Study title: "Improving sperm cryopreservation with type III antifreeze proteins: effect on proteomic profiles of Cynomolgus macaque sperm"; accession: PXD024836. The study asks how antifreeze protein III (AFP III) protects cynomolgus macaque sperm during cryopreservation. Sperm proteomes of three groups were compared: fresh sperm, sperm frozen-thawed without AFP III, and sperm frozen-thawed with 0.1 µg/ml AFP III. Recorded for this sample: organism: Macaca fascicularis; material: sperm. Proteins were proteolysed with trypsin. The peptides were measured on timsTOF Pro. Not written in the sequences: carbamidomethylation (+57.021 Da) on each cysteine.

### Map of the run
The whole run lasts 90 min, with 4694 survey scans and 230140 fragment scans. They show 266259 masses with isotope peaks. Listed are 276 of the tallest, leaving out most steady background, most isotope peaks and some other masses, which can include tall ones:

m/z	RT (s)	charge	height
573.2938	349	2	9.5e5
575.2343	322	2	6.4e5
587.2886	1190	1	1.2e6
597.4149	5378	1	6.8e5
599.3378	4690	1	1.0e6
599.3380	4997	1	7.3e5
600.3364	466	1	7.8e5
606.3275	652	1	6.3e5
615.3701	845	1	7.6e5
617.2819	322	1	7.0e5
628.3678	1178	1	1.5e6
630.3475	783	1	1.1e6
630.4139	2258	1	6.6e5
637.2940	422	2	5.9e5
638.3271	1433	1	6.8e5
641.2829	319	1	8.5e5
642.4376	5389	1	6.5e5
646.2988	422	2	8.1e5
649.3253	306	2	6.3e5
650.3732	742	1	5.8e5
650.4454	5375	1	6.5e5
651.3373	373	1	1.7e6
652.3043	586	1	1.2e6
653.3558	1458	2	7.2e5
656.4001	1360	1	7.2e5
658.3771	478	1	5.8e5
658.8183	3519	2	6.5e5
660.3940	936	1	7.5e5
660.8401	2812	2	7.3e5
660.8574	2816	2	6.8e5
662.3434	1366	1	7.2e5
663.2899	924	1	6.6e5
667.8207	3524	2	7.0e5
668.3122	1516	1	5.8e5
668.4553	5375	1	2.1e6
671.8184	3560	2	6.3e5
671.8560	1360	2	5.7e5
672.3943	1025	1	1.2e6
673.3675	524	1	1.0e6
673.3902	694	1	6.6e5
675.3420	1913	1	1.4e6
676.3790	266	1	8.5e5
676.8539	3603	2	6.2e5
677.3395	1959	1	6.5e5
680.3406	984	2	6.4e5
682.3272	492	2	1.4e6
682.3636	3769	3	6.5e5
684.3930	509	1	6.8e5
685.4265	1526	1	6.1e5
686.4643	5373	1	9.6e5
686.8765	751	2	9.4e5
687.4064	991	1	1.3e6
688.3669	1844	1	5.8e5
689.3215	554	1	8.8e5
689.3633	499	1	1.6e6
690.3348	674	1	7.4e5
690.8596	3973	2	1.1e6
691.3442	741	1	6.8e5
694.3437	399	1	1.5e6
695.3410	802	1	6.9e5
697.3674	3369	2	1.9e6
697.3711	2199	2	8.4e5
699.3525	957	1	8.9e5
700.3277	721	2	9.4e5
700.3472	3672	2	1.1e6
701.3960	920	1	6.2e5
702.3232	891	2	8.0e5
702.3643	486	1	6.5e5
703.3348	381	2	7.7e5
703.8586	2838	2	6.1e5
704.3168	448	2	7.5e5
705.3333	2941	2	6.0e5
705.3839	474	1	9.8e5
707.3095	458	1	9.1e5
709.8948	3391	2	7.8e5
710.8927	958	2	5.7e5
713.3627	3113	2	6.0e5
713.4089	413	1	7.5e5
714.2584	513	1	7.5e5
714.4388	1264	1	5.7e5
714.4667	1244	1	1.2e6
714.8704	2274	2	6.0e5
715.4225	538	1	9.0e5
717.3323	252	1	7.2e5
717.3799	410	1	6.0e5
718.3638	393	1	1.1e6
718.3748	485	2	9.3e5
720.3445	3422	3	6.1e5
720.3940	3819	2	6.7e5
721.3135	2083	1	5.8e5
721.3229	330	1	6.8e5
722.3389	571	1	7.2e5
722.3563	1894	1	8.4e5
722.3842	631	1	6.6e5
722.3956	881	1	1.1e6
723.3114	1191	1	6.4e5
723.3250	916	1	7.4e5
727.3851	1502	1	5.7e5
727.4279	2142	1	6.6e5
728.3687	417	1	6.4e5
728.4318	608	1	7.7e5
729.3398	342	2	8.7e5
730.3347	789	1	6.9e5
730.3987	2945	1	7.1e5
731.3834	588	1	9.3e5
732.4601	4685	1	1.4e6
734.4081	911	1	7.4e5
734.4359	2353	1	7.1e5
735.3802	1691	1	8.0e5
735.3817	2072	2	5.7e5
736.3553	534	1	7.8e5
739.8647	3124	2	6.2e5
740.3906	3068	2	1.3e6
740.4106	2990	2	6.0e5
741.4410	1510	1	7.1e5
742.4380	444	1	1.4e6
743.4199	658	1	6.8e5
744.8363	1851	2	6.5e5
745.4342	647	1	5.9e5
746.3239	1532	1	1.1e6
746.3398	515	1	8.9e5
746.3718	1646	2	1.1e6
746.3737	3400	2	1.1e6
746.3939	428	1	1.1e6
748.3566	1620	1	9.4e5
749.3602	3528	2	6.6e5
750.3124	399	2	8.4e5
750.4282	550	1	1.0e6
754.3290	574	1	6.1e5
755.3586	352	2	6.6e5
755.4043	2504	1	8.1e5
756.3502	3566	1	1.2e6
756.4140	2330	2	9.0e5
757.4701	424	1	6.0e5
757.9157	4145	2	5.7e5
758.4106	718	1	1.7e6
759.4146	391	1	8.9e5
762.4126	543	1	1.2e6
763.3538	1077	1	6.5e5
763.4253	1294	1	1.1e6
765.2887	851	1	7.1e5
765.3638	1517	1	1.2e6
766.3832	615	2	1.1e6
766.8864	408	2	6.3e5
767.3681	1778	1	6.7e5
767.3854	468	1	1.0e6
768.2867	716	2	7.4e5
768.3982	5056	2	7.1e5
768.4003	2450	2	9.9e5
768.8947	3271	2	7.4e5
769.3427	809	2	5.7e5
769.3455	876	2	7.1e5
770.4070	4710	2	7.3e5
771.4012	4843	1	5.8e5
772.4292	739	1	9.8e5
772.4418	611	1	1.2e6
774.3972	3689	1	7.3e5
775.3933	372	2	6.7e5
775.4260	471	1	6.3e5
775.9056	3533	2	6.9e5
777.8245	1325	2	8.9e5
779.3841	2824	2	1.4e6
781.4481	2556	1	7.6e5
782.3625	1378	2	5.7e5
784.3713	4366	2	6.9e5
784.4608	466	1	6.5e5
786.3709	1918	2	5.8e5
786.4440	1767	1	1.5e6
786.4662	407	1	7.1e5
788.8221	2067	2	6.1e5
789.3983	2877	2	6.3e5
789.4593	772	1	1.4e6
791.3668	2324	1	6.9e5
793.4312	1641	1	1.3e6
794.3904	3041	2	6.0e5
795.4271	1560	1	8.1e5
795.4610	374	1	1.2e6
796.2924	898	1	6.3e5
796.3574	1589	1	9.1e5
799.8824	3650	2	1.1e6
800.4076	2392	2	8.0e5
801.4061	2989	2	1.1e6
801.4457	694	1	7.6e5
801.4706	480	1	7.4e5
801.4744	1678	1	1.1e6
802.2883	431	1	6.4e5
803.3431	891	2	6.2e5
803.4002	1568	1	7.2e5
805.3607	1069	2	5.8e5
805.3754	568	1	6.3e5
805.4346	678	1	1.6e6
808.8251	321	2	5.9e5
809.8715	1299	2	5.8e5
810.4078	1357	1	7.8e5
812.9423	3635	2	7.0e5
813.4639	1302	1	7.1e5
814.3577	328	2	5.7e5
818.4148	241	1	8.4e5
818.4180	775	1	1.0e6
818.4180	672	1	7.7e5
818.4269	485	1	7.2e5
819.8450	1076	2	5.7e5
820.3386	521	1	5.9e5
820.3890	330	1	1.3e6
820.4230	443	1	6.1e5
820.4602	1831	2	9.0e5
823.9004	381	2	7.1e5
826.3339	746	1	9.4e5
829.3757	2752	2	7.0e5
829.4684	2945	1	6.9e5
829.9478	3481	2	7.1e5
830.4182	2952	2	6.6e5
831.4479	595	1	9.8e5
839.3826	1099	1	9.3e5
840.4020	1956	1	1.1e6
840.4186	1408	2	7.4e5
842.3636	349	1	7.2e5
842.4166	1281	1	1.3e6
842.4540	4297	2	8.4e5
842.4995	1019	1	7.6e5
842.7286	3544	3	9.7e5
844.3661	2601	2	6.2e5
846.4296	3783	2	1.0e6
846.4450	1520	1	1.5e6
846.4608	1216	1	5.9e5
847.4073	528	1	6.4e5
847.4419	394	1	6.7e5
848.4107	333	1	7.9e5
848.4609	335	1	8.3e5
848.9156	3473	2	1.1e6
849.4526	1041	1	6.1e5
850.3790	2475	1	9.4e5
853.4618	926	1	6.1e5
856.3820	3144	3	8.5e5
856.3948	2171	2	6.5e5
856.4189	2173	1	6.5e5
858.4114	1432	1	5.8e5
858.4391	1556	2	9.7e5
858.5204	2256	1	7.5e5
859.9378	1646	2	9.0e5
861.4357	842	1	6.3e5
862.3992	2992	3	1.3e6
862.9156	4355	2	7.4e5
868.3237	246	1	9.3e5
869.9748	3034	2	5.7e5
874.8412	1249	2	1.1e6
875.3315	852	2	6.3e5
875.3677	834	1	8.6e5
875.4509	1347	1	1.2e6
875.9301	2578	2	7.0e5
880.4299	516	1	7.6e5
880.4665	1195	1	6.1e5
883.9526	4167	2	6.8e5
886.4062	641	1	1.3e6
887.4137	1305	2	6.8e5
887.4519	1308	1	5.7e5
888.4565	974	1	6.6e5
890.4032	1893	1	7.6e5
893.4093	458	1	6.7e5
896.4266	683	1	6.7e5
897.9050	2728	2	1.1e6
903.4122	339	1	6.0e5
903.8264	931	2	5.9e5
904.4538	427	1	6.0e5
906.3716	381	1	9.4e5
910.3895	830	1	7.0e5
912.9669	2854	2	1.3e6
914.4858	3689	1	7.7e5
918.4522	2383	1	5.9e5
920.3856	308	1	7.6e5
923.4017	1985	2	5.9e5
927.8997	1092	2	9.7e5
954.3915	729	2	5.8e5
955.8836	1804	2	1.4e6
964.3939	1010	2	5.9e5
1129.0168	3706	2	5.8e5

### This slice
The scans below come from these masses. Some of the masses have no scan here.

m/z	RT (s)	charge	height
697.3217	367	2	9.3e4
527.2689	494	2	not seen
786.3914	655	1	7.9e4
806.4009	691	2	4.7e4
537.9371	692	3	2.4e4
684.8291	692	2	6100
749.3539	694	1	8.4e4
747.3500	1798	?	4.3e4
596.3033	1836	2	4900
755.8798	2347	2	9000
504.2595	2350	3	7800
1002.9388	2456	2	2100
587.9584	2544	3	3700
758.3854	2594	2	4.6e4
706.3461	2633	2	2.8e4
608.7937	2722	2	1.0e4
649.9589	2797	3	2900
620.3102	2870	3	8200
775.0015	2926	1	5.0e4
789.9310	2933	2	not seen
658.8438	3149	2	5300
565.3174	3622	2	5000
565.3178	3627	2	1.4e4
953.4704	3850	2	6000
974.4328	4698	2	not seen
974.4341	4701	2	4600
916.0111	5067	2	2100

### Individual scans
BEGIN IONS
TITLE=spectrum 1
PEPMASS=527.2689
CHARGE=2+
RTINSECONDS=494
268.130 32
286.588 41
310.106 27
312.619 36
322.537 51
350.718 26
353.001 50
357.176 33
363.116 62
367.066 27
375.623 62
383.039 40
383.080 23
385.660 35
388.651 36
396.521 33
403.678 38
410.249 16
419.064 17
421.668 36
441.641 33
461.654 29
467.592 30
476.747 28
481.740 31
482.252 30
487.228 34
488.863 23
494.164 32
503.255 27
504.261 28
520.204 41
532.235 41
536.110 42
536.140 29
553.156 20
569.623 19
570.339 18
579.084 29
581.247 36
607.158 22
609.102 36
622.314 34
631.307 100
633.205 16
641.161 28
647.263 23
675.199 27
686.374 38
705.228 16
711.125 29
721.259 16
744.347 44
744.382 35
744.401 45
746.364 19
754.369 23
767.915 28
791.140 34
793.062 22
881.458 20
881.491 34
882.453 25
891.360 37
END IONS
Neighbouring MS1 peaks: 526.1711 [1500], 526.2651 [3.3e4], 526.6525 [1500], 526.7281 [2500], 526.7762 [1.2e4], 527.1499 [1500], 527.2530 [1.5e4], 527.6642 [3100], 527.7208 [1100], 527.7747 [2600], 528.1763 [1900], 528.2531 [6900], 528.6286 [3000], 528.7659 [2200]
Leading candidate: TAHLQDVNR
Confidence: fair
Annotated peaks: {"476.747": "y8++", "503.255": "y4", "631.307": "y5", "744.401": "y6", "881.458": "y7"}

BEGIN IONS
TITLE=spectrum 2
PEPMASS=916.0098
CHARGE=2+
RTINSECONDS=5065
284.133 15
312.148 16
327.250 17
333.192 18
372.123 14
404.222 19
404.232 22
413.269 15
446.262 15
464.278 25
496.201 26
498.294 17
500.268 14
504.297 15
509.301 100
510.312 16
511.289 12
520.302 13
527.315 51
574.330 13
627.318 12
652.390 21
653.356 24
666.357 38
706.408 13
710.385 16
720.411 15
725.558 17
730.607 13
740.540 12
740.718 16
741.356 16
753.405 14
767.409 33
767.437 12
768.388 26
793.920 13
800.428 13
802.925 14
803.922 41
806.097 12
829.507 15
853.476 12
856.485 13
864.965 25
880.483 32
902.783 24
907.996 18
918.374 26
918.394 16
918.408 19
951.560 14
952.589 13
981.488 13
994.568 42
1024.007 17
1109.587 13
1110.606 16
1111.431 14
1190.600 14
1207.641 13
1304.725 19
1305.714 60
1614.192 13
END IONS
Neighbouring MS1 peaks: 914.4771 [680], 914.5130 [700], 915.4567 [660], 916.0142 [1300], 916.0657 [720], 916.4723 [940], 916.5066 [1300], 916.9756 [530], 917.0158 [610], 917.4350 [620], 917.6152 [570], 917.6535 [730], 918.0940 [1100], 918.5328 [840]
Leading candidate: LIVSNPVDILTYVAWK
Confidence: tentative
Not ruled out: IIVSNPVDILTYVAWK - tentative
I/L variants: identical fragment masses.
Annotated peaks, assuming the first: {"333.192": "y2", "404.232": "y3", "413.269": "b4", "509.301": "b5-H2O", "527.315": "b5", "666.357": "y5", "706.408": "b7-NH3", "753.405": "y13++", "767.409": "y6", "793.920": "y14-H2O++", "802.925": "y14++", "880.483": "y7", "951.560": "b9", "1304.725": "y11"}

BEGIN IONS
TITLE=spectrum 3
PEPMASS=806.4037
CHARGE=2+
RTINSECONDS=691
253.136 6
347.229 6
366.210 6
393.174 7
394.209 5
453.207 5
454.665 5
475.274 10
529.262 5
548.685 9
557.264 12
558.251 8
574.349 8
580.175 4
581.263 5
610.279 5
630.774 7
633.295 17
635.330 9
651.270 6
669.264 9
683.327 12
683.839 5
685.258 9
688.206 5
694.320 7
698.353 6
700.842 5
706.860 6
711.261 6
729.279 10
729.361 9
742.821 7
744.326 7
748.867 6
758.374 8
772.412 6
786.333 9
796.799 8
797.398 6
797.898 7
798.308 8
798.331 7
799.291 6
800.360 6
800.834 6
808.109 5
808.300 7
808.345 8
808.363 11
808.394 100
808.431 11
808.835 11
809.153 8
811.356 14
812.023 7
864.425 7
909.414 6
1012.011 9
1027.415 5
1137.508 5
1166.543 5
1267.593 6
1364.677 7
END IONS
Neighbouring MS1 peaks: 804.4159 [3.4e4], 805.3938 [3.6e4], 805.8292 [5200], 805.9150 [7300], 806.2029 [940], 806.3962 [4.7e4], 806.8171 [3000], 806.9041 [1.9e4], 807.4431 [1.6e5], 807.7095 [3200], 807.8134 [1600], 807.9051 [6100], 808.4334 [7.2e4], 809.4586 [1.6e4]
Leading candidate: PGPAAYHQTDVQVTK
Confidence: firm
Annotated peaks: {"347.229": "y3", "366.210": "a5", "394.209": "b5", "453.207": "b9-H2O++", "475.274": "y4", "557.264": "b6", "574.349": "y5", "633.295": "b12++", "694.320": "b7", "729.361": "y13++", "748.867": "y14-H2O++", "772.412": "y7-H2O", "797.398": "precursor-H2O++", "797.898": "precursor-NH3++", "1137.508": "b11", "1364.677": "b13"}

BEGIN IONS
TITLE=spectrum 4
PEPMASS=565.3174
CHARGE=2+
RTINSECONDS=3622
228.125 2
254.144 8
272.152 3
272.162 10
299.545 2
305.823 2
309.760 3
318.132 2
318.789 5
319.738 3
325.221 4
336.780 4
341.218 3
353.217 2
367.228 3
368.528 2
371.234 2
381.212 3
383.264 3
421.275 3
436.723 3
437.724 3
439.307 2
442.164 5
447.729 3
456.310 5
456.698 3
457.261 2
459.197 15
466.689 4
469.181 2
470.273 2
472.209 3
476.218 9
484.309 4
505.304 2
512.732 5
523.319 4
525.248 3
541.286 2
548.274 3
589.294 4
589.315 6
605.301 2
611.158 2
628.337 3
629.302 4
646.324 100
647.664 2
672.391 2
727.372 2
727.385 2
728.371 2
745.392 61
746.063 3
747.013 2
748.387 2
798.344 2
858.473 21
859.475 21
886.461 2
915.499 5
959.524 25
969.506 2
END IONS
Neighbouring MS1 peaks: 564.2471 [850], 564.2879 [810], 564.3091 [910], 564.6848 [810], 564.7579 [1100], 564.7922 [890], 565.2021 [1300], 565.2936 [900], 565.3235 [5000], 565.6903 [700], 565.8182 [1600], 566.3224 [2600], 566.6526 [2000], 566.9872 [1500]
Leading candidate: GLTLVGLWDR
Confidence: firm
Annotated peaks: {"254.144": "b3-H2O", "272.162": "b3", "367.228": "b4-H2O", "383.264": "int(LVGL)", "456.310": "a5", "459.197": "y3-NH3", "476.218": "y3", "484.309": "b5", "523.319": "b6-H2O", "589.294": "y4", "629.302": "y5-NH3", "646.324": "y5", "727.385": "y6-H2O", "728.371": "y6-NH3", "745.392": "y6", "858.473": "y7", "859.475": "y7 M+1", "959.524": "y8"}

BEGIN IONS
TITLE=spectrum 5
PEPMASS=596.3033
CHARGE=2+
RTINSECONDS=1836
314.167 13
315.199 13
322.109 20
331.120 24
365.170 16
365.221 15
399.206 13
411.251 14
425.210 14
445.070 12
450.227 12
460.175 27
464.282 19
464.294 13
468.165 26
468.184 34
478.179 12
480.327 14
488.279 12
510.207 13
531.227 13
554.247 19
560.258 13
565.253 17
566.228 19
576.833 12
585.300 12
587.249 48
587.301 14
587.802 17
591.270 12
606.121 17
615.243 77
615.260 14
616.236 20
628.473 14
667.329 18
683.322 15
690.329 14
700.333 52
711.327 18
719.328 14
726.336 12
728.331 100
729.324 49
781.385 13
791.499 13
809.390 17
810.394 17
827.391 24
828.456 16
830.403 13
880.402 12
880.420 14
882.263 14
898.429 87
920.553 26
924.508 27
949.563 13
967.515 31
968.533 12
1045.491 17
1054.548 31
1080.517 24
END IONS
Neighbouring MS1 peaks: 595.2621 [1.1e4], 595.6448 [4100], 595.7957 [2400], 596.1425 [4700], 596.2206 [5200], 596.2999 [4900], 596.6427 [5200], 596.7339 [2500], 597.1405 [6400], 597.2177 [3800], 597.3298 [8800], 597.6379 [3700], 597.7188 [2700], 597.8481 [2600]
Leading candidate: HSDQFLVAFK
Confidence: firm
Annotated peaks: {"322.109": "b3-H2O", "331.120": "int(SDQ)", "365.221": "y3", "464.282": "y4", "468.184": "b4", "488.279": "int(QFLV)", "587.249": "a5", "587.301": "precursor-H2O++", "587.802": "precursor-NH3++", "615.260": "b5", "700.333": "a6", "728.331": "b6", "809.390": "b7-H2O", "810.394": "b7-NH3", "827.391": "b7", "880.420": "b8-H2O", "898.429": "b8", "967.515": "y8", "1045.491": "b9", "1054.548": "y9"}

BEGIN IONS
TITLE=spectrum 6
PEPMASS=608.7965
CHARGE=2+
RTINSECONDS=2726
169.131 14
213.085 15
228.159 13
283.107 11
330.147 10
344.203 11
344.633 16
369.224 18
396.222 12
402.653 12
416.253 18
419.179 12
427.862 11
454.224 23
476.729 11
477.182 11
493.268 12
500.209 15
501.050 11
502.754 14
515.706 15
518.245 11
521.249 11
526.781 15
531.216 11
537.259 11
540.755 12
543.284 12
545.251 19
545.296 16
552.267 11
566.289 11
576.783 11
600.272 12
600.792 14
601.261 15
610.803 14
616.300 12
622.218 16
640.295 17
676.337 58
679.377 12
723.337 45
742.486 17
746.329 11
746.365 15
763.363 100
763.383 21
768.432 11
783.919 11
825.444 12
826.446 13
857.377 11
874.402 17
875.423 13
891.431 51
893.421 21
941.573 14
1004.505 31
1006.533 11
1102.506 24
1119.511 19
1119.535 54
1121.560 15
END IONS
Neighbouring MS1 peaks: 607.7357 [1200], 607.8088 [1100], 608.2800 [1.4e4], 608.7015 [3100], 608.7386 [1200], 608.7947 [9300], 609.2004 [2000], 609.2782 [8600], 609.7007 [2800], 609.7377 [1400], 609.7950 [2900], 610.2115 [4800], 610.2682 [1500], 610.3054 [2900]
Leading candidate: PDLQSMEQIR
Confidence: firm
Annotated peaks: {"213.085": "b2", "416.253": "y3", "454.224": "b4", "502.754": "y8++", "545.296": "y4", "600.272": "precursor-NH3++", "676.337": "y5", "746.329": "y6-NH3", "763.383": "y6", "874.402": "y7-NH3", "891.431": "y7", "1004.505": "y8", "1102.506": "y9-NH3", "1119.535": "y9"}

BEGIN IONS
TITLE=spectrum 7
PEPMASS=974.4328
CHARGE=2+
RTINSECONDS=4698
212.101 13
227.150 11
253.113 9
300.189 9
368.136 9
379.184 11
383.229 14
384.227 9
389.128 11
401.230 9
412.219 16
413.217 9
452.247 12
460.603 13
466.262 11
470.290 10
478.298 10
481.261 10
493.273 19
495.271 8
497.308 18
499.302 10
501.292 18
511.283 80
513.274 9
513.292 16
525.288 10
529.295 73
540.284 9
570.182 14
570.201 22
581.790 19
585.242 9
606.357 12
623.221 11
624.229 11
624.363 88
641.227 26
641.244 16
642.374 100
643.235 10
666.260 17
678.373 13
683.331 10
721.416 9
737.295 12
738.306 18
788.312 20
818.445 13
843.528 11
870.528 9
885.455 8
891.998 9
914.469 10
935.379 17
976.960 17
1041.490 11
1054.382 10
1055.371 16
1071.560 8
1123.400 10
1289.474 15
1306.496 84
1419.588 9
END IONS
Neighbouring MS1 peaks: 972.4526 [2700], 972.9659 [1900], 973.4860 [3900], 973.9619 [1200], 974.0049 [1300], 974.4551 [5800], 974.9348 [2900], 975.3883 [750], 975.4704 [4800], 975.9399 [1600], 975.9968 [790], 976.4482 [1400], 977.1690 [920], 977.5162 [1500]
Leading candidate: QTVTVLPGGCFFASDDSF
Confidence: good
Annotated peaks: {"212.101": "b2-H2O", "300.189": "int(VTV)", "389.128": "int(ASDD)", "412.219": "b4-H2O", "511.283": "b5-H2O", "529.295": "b5", "570.201": "y5", "623.221": "y6-H2O", "624.363": "b6-H2O", "641.244": "y6", "642.374": "b6", "721.416": "b7-H2O", "788.312": "y7", "935.379": "y8", "1306.496": "y12", "1419.588": "y13"}

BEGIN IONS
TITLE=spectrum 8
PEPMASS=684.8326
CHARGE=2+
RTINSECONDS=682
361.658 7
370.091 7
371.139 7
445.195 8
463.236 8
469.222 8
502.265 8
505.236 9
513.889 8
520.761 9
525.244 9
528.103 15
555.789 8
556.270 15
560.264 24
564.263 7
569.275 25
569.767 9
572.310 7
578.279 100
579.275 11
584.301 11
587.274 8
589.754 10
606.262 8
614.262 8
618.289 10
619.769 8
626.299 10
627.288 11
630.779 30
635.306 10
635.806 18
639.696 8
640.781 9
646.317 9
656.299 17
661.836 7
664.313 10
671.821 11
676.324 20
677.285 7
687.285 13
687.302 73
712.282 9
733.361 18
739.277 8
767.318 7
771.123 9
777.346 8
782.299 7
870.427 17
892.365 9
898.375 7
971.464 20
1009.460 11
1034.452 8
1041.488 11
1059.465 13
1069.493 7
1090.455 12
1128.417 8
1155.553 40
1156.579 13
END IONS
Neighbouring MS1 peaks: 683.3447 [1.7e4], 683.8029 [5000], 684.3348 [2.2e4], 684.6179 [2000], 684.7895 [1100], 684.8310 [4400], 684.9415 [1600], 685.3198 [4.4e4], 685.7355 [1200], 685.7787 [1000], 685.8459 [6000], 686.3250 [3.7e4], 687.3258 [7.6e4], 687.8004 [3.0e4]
Leading candidate: VNPSTHTENELK
Confidence: good
Annotated peaks: {"520.761": "y9-H2O++", "569.275": "y10-H2O++", "569.767": "y10-NH3++", "578.279": "y10++", "618.289": "b6-H2O", "626.299": "y11-H2O++", "635.306": "y11++", "676.324": "precursor-NH3++", "733.361": "y6", "870.427": "y7", "971.464": "y8", "1041.488": "y9-NH3", "1155.553": "y10"}

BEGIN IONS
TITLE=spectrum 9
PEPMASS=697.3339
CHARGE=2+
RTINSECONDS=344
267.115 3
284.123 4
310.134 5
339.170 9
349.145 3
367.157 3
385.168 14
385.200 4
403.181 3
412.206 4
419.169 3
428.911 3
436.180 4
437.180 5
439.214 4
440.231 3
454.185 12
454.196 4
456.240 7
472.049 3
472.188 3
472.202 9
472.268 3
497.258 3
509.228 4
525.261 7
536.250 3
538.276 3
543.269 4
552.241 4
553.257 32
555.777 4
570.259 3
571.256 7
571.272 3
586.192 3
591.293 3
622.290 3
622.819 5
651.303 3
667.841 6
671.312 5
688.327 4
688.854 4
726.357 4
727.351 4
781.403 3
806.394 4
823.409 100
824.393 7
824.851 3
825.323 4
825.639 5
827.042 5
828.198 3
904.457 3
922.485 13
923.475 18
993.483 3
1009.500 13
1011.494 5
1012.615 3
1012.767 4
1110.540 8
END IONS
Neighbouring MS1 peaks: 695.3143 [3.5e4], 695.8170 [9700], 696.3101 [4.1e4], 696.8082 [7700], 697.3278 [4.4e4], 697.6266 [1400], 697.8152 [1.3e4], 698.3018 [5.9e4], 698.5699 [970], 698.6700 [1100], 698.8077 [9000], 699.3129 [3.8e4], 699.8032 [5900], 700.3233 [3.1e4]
Leading candidate: DPATSVPASGAHQR
Confidence: firm
Annotated peaks: {"284.123": "b3", "367.157": "b4-H2O", "385.168": "b4", "412.206": "y8++", "440.231": "y3", "454.196": "b5-H2O", "456.240": "int(PATSV)", "472.202": "b5", "543.269": "a6", "553.257": "b6-H2O", "555.777": "y11++", "571.272": "b6", "591.293": "y12++", "688.327": "precursor-H2O++", "726.357": "y7", "806.394": "y8-NH3", "823.409": "y8", "904.457": "y9-H2O", "922.485": "y9", "1009.500": "y10", "1110.540": "y11"}

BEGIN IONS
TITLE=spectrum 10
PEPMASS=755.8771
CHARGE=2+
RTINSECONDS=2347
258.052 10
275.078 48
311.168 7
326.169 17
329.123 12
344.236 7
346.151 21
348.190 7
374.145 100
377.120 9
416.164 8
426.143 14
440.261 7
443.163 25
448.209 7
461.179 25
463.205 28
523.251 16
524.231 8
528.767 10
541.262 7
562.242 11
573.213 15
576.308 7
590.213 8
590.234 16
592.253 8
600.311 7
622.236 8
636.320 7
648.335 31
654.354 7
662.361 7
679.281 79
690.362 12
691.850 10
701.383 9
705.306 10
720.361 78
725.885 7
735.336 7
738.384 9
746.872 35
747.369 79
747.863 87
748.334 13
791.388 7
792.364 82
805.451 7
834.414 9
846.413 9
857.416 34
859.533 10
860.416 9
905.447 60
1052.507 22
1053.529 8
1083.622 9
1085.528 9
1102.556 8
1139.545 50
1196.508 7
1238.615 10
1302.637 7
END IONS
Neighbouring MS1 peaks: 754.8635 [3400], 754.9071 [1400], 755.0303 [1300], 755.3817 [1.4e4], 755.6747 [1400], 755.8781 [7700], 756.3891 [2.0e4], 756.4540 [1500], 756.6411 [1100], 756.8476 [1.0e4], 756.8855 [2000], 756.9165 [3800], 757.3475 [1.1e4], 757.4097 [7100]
Leading candidate: QSPLDIHPDSFVR
Confidence: firm
Annotated peaks: {"326.169": "int(PLD)", "523.251": "b5-H2O", "524.231": "b5-NH3", "541.262": "b5", "576.308": "int(PLDIH)", "648.335": "y11++", "691.850": "y12++", "720.361": "y6", "746.872": "precursor-H2O++", "747.369": "precursor-NH3++", "857.416": "y7", "1085.528": "y9"}
Further peaks fit a co-eluting peptide: CNVSFLLSEDGSGK (2+, m/z 756.85): b2 275.078, b3 374.145, b4 461.179, y6 592.253, y7 679.281, y8 792.364, b7 834.414, y9 905.447, y11 1139.545, y12 1238.615

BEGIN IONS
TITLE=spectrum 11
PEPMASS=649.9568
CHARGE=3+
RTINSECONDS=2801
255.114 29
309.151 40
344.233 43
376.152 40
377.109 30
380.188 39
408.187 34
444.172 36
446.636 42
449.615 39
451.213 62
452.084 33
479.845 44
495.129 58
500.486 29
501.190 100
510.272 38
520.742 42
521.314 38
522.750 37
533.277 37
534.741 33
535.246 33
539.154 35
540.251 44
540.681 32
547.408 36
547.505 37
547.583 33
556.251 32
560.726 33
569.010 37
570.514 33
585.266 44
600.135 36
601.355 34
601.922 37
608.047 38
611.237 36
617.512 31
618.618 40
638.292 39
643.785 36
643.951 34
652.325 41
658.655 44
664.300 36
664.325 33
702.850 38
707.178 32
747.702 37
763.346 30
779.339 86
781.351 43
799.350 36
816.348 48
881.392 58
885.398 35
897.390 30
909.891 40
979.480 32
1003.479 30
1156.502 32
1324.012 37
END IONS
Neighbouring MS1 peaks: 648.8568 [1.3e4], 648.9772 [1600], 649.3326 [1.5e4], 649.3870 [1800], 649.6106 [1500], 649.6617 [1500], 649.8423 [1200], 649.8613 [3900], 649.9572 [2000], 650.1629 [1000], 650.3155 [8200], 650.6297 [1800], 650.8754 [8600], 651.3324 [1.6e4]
Leading candidate: no reliable match

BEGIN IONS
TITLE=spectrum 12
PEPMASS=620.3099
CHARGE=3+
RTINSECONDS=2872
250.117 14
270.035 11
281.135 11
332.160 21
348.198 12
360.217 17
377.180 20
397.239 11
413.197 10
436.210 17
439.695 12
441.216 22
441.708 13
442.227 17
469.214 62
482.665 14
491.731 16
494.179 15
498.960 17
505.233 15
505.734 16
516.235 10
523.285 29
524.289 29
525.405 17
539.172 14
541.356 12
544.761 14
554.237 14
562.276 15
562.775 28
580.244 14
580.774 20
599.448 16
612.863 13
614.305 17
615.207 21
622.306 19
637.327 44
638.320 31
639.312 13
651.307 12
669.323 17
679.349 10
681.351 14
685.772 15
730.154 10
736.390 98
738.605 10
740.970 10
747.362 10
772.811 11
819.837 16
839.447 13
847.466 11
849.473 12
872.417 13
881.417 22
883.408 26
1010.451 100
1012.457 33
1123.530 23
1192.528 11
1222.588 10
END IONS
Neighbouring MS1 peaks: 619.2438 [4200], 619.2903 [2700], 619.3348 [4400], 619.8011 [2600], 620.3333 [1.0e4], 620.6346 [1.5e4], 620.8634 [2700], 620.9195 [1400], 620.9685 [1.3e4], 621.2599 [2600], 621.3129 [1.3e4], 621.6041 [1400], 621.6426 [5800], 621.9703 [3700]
Leading candidate: PSFHPLSDELVNYVNK
Confidence: firm
Annotated peaks: {"332.160": "b3", "348.198": "int(HPL)", "360.217": "y3", "377.180": "int(VNY)", "413.197": "int(PLSD)", "441.216": "b8++", "469.214": "b4", "505.734": "b9++", "523.285": "y4", "562.276": "b10++", "614.305": "precursor-H2O+++", "637.327": "y5", "638.320": "y11-H2O++", "679.349": "b6", "736.390": "y6", "849.473": "y7", "872.417": "y15-H2O++", "881.417": "b8", "1010.451": "b9", "1123.530": "b10", "1222.588": "b11"}

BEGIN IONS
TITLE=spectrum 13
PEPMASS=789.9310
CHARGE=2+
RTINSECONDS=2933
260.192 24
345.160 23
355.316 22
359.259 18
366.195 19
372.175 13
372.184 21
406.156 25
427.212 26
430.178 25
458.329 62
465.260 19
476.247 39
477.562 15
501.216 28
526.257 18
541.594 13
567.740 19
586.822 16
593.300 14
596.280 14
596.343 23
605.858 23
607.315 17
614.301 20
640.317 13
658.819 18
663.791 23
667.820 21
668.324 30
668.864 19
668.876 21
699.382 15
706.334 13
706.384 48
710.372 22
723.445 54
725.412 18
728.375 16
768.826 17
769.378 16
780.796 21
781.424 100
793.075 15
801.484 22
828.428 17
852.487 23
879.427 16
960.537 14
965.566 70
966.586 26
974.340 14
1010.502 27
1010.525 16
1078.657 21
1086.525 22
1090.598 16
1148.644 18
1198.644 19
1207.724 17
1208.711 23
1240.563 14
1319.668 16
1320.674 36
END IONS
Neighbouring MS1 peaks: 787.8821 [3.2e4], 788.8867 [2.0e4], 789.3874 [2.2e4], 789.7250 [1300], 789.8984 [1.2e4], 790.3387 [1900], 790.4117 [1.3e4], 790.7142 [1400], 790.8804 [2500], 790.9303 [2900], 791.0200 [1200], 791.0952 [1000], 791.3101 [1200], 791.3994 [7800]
Leading candidate: ELEELLEHQVVLK
Confidence: firm
Annotated peaks: {"260.192": "y2", "359.259": "y3", "372.175": "b3", "458.329": "y4", "501.216": "b4", "596.280": "b5-H2O", "614.301": "b5", "668.876": "y11++", "723.445": "y6", "725.412": "y12++", "781.424": "precursor-NH3++", "852.487": "y7", "965.566": "y8", "1078.657": "y9", "1207.724": "y10", "1319.668": "b11"}

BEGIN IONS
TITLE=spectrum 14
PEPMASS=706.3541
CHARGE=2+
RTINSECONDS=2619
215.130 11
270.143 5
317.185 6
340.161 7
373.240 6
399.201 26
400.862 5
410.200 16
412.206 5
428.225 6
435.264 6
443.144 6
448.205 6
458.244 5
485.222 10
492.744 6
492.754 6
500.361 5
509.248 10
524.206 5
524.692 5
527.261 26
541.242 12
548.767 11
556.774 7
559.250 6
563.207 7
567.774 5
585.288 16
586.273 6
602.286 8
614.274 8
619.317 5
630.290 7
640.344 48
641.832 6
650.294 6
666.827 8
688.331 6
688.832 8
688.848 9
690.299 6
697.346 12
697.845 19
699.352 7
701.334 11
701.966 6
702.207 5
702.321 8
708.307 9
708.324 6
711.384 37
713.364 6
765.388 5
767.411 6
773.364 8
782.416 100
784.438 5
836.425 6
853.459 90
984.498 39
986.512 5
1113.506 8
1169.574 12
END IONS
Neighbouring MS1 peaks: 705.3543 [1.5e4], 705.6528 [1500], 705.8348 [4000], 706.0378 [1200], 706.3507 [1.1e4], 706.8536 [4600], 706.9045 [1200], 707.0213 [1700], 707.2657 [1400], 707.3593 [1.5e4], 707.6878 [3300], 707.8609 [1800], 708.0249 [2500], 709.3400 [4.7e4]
Leading candidate: ELGQMAAALQSHR
Confidence: firm
Annotated peaks: {"399.201": "y3", "410.200": "b4-H2O", "492.754": "y9++", "509.248": "y4-H2O", "527.261": "y4", "541.242": "b5-H2O", "556.774": "y10++", "559.250": "b5", "585.288": "y11++", "630.290": "b6", "640.344": "y5", "641.832": "y12++", "697.346": "precursor-H2O++", "697.845": "precursor-NH3++", "701.334": "b7", "711.384": "y6", "765.388": "y7-NH3", "782.416": "y7", "836.425": "y8-NH3", "853.459": "y8", "984.498": "y9", "1169.574": "y11"}

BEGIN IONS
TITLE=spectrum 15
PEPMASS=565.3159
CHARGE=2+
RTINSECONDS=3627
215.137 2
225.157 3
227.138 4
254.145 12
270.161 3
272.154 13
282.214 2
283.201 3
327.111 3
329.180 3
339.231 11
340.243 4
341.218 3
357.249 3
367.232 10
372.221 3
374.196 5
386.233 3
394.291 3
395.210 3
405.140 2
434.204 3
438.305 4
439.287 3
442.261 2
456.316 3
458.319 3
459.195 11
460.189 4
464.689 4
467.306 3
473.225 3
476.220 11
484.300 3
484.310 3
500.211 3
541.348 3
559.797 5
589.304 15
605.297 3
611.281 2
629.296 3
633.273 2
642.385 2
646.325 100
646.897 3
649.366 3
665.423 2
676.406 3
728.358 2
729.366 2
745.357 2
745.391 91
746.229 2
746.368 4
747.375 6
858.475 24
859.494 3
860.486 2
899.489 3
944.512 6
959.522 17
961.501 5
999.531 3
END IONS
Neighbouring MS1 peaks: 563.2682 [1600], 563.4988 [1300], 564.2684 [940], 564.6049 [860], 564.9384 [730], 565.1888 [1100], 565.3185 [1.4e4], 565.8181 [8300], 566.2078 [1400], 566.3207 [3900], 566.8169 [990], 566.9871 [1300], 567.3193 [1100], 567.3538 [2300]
Same precursor as scan 4 and at about the same time. Recurring here: scan 4's b5, y3, y4, y5, y6, y7 and y8.
Leading candidate: GLTLVGLWDR
Confidence: firm
Annotated peaks: {"215.137": "int(LT)", "254.145": "b3-H2O", "367.232": "b4-H2O", "456.316": "a5", "459.195": "y3-NH3", "476.220": "y3", "484.310": "b5", "589.304": "y4", "629.296": "y5-NH3", "646.325": "y5", "745.391": "y6", "858.475": "y7", "959.522": "y8"}

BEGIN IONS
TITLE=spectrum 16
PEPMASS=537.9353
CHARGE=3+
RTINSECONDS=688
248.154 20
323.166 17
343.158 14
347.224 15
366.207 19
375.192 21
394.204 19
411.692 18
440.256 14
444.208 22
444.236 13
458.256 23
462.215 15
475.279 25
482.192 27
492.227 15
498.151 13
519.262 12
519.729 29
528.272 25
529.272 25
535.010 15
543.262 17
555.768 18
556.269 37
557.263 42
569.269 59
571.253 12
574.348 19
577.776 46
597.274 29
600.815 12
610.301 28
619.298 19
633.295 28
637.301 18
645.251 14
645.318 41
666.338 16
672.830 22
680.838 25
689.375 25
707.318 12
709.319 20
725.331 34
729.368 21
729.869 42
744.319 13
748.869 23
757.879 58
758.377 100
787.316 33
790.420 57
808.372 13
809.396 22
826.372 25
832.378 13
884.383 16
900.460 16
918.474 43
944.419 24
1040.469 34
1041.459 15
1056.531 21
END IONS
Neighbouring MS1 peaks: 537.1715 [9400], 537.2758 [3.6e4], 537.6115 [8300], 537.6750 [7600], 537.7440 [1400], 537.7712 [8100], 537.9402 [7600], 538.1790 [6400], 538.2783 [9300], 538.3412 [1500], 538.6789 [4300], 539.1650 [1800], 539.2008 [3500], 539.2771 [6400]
The same neutral mass as scan 3, at another charge and at about the same time. The peaks in common include that scan's b5, b6, b12++, y3, y4, y5 and y13++.
Leading candidate: PGPAAYHQTDVQVTK
Confidence: firm
Annotated peaks: {"248.154": "y2", "323.166": "b4", "343.158": "int(DVQ)", "347.224": "y3", "366.207": "a5", "394.204": "b5", "411.692": "b8++", "458.256": "y4-NH3", "462.215": "b9++", "475.279": "y4", "482.192": "int(HQTD)", "519.262": "y9-H2O++", "519.729": "b10++", "528.272": "y9++", "529.272": "a6", "557.263": "b6", "569.269": "b11++", "574.348": "y5", "633.295": "b12++", "645.318": "y11++", "680.838": "y12++", "689.375": "y6", "729.368": "y13++", "748.869": "y14-H2O++", "757.879": "y14++", "758.377": "y14++ M+1", "790.420": "y7", "900.460": "y8-H2O", "918.474": "y8"}

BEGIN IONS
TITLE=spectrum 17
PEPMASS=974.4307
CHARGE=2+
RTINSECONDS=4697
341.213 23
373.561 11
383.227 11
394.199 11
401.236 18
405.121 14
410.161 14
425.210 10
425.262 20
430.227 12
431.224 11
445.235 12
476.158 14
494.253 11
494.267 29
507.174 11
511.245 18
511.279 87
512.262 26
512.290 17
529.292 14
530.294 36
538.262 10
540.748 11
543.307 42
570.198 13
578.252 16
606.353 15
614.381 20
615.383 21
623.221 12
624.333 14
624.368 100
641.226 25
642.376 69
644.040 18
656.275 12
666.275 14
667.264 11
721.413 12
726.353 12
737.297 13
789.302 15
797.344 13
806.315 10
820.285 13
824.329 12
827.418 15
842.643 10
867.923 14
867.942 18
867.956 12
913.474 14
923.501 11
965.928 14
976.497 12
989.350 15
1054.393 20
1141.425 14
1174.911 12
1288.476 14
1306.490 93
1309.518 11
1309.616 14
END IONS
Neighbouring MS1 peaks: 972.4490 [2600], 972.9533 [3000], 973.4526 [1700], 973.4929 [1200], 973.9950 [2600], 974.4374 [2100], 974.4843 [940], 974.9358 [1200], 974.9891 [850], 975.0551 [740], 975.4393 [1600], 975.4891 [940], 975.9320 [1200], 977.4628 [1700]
Same precursor as scan 7 and at about the same time. The peaks in common include that scan's b5, b6, y5 and y12.
Leading candidate: QTVTVLPGGCFFASDDSF
Confidence: tentative
Annotated peaks: {"401.236": "int(TVTV)", "405.121": "int(SDDS)", "430.227": "b4", "511.279": "b5-H2O", "512.262": "b5-NH3", "529.292": "b5", "570.198": "y5", "614.381": "a6", "623.221": "y6-H2O", "624.368": "b6-H2O", "642.376": "b6", "721.413": "b7-H2O", "965.928": "precursor-NH3++", "1288.476": "y12-H2O", "1306.490": "y12"}

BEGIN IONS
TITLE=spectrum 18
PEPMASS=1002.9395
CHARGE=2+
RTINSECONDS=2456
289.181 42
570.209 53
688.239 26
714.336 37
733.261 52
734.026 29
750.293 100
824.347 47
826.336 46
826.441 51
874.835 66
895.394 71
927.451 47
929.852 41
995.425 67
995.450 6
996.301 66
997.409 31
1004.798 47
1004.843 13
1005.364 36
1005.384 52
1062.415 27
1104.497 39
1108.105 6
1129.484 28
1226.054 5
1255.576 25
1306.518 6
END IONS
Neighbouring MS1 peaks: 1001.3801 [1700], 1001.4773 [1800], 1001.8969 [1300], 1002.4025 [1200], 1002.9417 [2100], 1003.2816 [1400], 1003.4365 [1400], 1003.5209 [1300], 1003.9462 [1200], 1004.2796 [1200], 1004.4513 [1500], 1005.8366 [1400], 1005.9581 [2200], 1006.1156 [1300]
Leading candidate: SQENQYQEAVNDFYAAK
Confidence: good
Annotated peaks: {"289.181": "y3", "570.209": "b5-NH3", "714.336": "y6", "733.261": "b6-NH3", "750.293": "b6", "895.394": "y15++", "927.451": "y8", "1255.576": "y11"}

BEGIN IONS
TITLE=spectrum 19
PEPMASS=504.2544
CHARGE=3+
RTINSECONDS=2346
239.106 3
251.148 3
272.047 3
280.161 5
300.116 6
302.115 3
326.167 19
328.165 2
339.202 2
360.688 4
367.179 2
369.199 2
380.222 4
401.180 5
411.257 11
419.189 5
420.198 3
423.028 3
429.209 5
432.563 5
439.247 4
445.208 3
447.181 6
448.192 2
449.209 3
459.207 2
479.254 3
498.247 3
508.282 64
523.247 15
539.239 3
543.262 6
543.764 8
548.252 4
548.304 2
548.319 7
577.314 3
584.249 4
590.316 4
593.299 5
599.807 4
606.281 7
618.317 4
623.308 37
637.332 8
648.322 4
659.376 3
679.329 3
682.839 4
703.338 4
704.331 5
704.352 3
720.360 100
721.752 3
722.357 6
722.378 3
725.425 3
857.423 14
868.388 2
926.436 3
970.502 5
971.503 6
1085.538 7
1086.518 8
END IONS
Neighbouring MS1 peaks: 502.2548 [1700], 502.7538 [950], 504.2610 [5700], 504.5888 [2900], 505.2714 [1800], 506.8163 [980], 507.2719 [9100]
The same neutral mass as scan 10, in a different charge state and at about the same time. Recurring here: scan 10's y6, y7, y9 and y11++.
Leading candidate: QSPLDIHPDSFVR
Confidence: firm
Annotated peaks: {"251.148": "int(IH)", "300.116": "int(PDS)", "326.167": "int(PLD)", "360.688": "y6++", "429.209": "y7++", "447.181": "int(PDSF)", "479.254": "int(LDIH)", "498.247": "precursor-H2O+++", "508.282": "y4", "523.247": "b5-H2O", "543.262": "y9++", "543.764": "y9++ M+1", "599.807": "y10++", "606.281": "y5-NH3", "623.308": "y5", "648.322": "y11++", "682.839": "y12-H2O++", "703.338": "y6-NH3", "720.360": "y6", "857.423": "y7", "970.502": "y8", "971.503": "y8 M+1", "1085.538": "y9"}

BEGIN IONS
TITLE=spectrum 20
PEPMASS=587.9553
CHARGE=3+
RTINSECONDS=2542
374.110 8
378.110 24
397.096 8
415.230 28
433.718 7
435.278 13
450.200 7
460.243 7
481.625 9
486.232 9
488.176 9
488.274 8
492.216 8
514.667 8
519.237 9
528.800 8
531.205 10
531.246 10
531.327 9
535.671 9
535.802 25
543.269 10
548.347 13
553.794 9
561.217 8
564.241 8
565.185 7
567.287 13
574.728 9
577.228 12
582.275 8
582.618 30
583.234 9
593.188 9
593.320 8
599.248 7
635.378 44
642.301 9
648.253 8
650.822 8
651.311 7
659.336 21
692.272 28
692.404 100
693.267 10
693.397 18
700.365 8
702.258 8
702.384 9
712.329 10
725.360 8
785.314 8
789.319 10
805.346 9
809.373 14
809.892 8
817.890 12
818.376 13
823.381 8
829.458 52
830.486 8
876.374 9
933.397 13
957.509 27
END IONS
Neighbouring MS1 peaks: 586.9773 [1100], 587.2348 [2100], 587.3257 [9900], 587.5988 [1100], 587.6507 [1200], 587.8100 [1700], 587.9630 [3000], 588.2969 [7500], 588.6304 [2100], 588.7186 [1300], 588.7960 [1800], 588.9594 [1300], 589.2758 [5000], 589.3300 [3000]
Leading candidate: KGEMMDLQHGSLFLR
Confidence: firm
Annotated peaks: {"378.110": "int(MMD)", "415.230": "y7++", "435.278": "y3", "531.327": "y4-NH3", "535.802": "y9++", "548.347": "y4", "564.241": "b10++", "582.275": "precursor-NH3+++", "593.320": "y10++", "599.248": "b11-NH3++", "635.378": "y5", "692.272": "b6", "692.404": "y6", "805.346": "b7", "829.458": "y7", "933.397": "b8", "957.509": "y8"}

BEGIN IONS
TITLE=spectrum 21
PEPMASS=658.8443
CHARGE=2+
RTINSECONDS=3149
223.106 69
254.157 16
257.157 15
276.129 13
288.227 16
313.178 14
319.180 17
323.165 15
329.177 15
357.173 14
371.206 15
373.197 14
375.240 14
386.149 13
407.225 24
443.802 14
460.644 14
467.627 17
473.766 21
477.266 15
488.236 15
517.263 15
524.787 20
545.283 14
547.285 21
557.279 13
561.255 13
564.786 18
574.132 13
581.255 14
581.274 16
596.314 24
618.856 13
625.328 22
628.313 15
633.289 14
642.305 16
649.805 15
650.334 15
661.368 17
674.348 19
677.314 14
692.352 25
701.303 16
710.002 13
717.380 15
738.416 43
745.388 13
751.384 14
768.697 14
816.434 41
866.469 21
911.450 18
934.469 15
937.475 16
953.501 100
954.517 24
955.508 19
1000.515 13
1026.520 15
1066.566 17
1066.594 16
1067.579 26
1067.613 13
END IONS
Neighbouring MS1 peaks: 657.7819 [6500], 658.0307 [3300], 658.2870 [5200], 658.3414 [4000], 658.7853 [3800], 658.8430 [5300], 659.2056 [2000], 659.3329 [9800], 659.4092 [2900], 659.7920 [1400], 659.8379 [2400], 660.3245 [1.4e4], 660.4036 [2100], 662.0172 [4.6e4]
Leading candidate: SYLSQLAFYPK
Confidence: firm
Annotated peaks: {"223.106": "a2", "329.177": "int(LSQ)", "407.225": "y3", "524.787": "y9-H2O++", "561.255": "b5-H2O", "625.328": "y5", "650.334": "precursor-NH3++", "674.348": "b6-H2O", "692.352": "b6", "738.416": "y6", "745.388": "b7-H2O", "866.469": "y7", "953.501": "y8", "1066.594": "y9"}

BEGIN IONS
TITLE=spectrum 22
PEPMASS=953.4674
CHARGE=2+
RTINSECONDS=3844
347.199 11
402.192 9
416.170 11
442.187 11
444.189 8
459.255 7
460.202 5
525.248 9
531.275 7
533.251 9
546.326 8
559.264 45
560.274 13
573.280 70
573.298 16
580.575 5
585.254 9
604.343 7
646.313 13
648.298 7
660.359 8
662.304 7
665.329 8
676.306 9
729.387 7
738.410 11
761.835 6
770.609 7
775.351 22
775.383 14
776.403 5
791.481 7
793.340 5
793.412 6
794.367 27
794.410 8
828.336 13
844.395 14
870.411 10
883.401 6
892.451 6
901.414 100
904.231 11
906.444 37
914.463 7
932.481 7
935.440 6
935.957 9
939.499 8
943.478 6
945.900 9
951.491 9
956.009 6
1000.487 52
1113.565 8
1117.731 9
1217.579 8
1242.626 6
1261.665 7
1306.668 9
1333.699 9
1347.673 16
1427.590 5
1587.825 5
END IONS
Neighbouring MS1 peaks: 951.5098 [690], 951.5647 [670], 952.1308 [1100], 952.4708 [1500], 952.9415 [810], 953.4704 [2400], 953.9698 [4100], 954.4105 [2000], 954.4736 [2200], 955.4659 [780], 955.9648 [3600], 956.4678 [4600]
Leading candidate: (ac)-ATSTGVSFLVGDGVPEAEK
Confidence: firm
Annotated peaks: {"347.199": "y3", "442.187": "b5-H2O", "460.202": "b5", "531.275": "a6", "559.264": "b6", "573.280": "y5", "646.313": "b7", "665.329": "y13-H2O++", "729.387": "y7", "775.351": "b8-H2O", "794.410": "y16-NH3++", "844.395": "y8", "883.401": "y9-H2O", "901.414": "y9", "906.444": "b9", "1000.487": "y10", "1113.565": "y11", "1242.626": "y12-H2O", "1347.673": "y13"}

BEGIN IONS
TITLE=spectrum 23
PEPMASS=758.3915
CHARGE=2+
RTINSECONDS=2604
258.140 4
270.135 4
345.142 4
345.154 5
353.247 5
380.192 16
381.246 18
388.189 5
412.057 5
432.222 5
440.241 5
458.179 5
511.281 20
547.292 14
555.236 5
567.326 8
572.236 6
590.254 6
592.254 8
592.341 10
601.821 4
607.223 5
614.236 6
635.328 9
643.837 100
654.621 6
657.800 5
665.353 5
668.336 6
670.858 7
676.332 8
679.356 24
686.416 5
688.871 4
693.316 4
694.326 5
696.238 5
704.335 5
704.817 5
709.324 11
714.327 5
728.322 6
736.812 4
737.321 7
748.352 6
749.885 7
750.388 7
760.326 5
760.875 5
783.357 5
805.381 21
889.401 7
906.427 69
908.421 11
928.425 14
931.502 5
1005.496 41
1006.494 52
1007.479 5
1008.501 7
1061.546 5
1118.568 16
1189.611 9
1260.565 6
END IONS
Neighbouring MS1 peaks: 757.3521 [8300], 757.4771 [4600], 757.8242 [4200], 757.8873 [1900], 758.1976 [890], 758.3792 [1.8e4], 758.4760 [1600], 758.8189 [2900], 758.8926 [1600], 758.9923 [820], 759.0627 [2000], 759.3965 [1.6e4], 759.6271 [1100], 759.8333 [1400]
Leading candidate: GTAPALVTEEMLQR
Confidence: firm
Annotated peaks: {"380.192": "b5-H2O", "381.246": "int(PALV)", "511.281": "b6", "547.292": "y4", "592.341": "b7-H2O", "635.328": "y11-NH3++", "643.837": "y11++", "676.332": "y5", "679.356": "y12++", "749.885": "precursor-NH3++", "750.388": "precursor-NH3++ M+1", "805.381": "y6", "889.401": "y7-NH3", "906.427": "y7", "1005.496": "y8", "1118.568": "y9", "1189.611": "y10"}

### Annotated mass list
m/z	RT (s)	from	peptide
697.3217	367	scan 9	DPATSVPASGAHQR
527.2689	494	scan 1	TAHLQDVNR (uncertain)
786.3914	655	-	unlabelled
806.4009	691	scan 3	PGPAAYHQTDVQVTK
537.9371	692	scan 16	PGPAAYHQTDVQVTK
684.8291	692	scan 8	VNPSTHTENELK
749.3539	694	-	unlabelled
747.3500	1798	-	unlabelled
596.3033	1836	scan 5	HSDQFLVAFK
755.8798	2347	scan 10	QSPLDIHPDSFVR
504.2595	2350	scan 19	QSPLDIHPDSFVR
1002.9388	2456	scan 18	SQENQYQEAVNDFYAAK
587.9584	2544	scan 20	KGEMMDLQHGSLFLR
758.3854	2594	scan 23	GTAPALVTEEMLQR
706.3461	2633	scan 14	ELGQMAAALQSHR
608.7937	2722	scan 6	PDLQSMEQIR
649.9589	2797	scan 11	unlabelled
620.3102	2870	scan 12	PSFHPLSDELVNYVNK
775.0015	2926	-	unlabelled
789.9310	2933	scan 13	ELEELLEHQVVLK
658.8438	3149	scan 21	SYLSQLAFYPK
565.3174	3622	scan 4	GLTLVGLWDR
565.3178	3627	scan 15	GLTLVGLWDR
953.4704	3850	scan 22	(ac)-ATSTGVSFLVGDGVPEAEK
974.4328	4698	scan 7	QTVTVLPGGCFFASDDSF
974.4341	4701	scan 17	QTVTVLPGGCFFASDDSF (uncertain)
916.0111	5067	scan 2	LIVSNPVDILTYVAWK (I or L uncertain)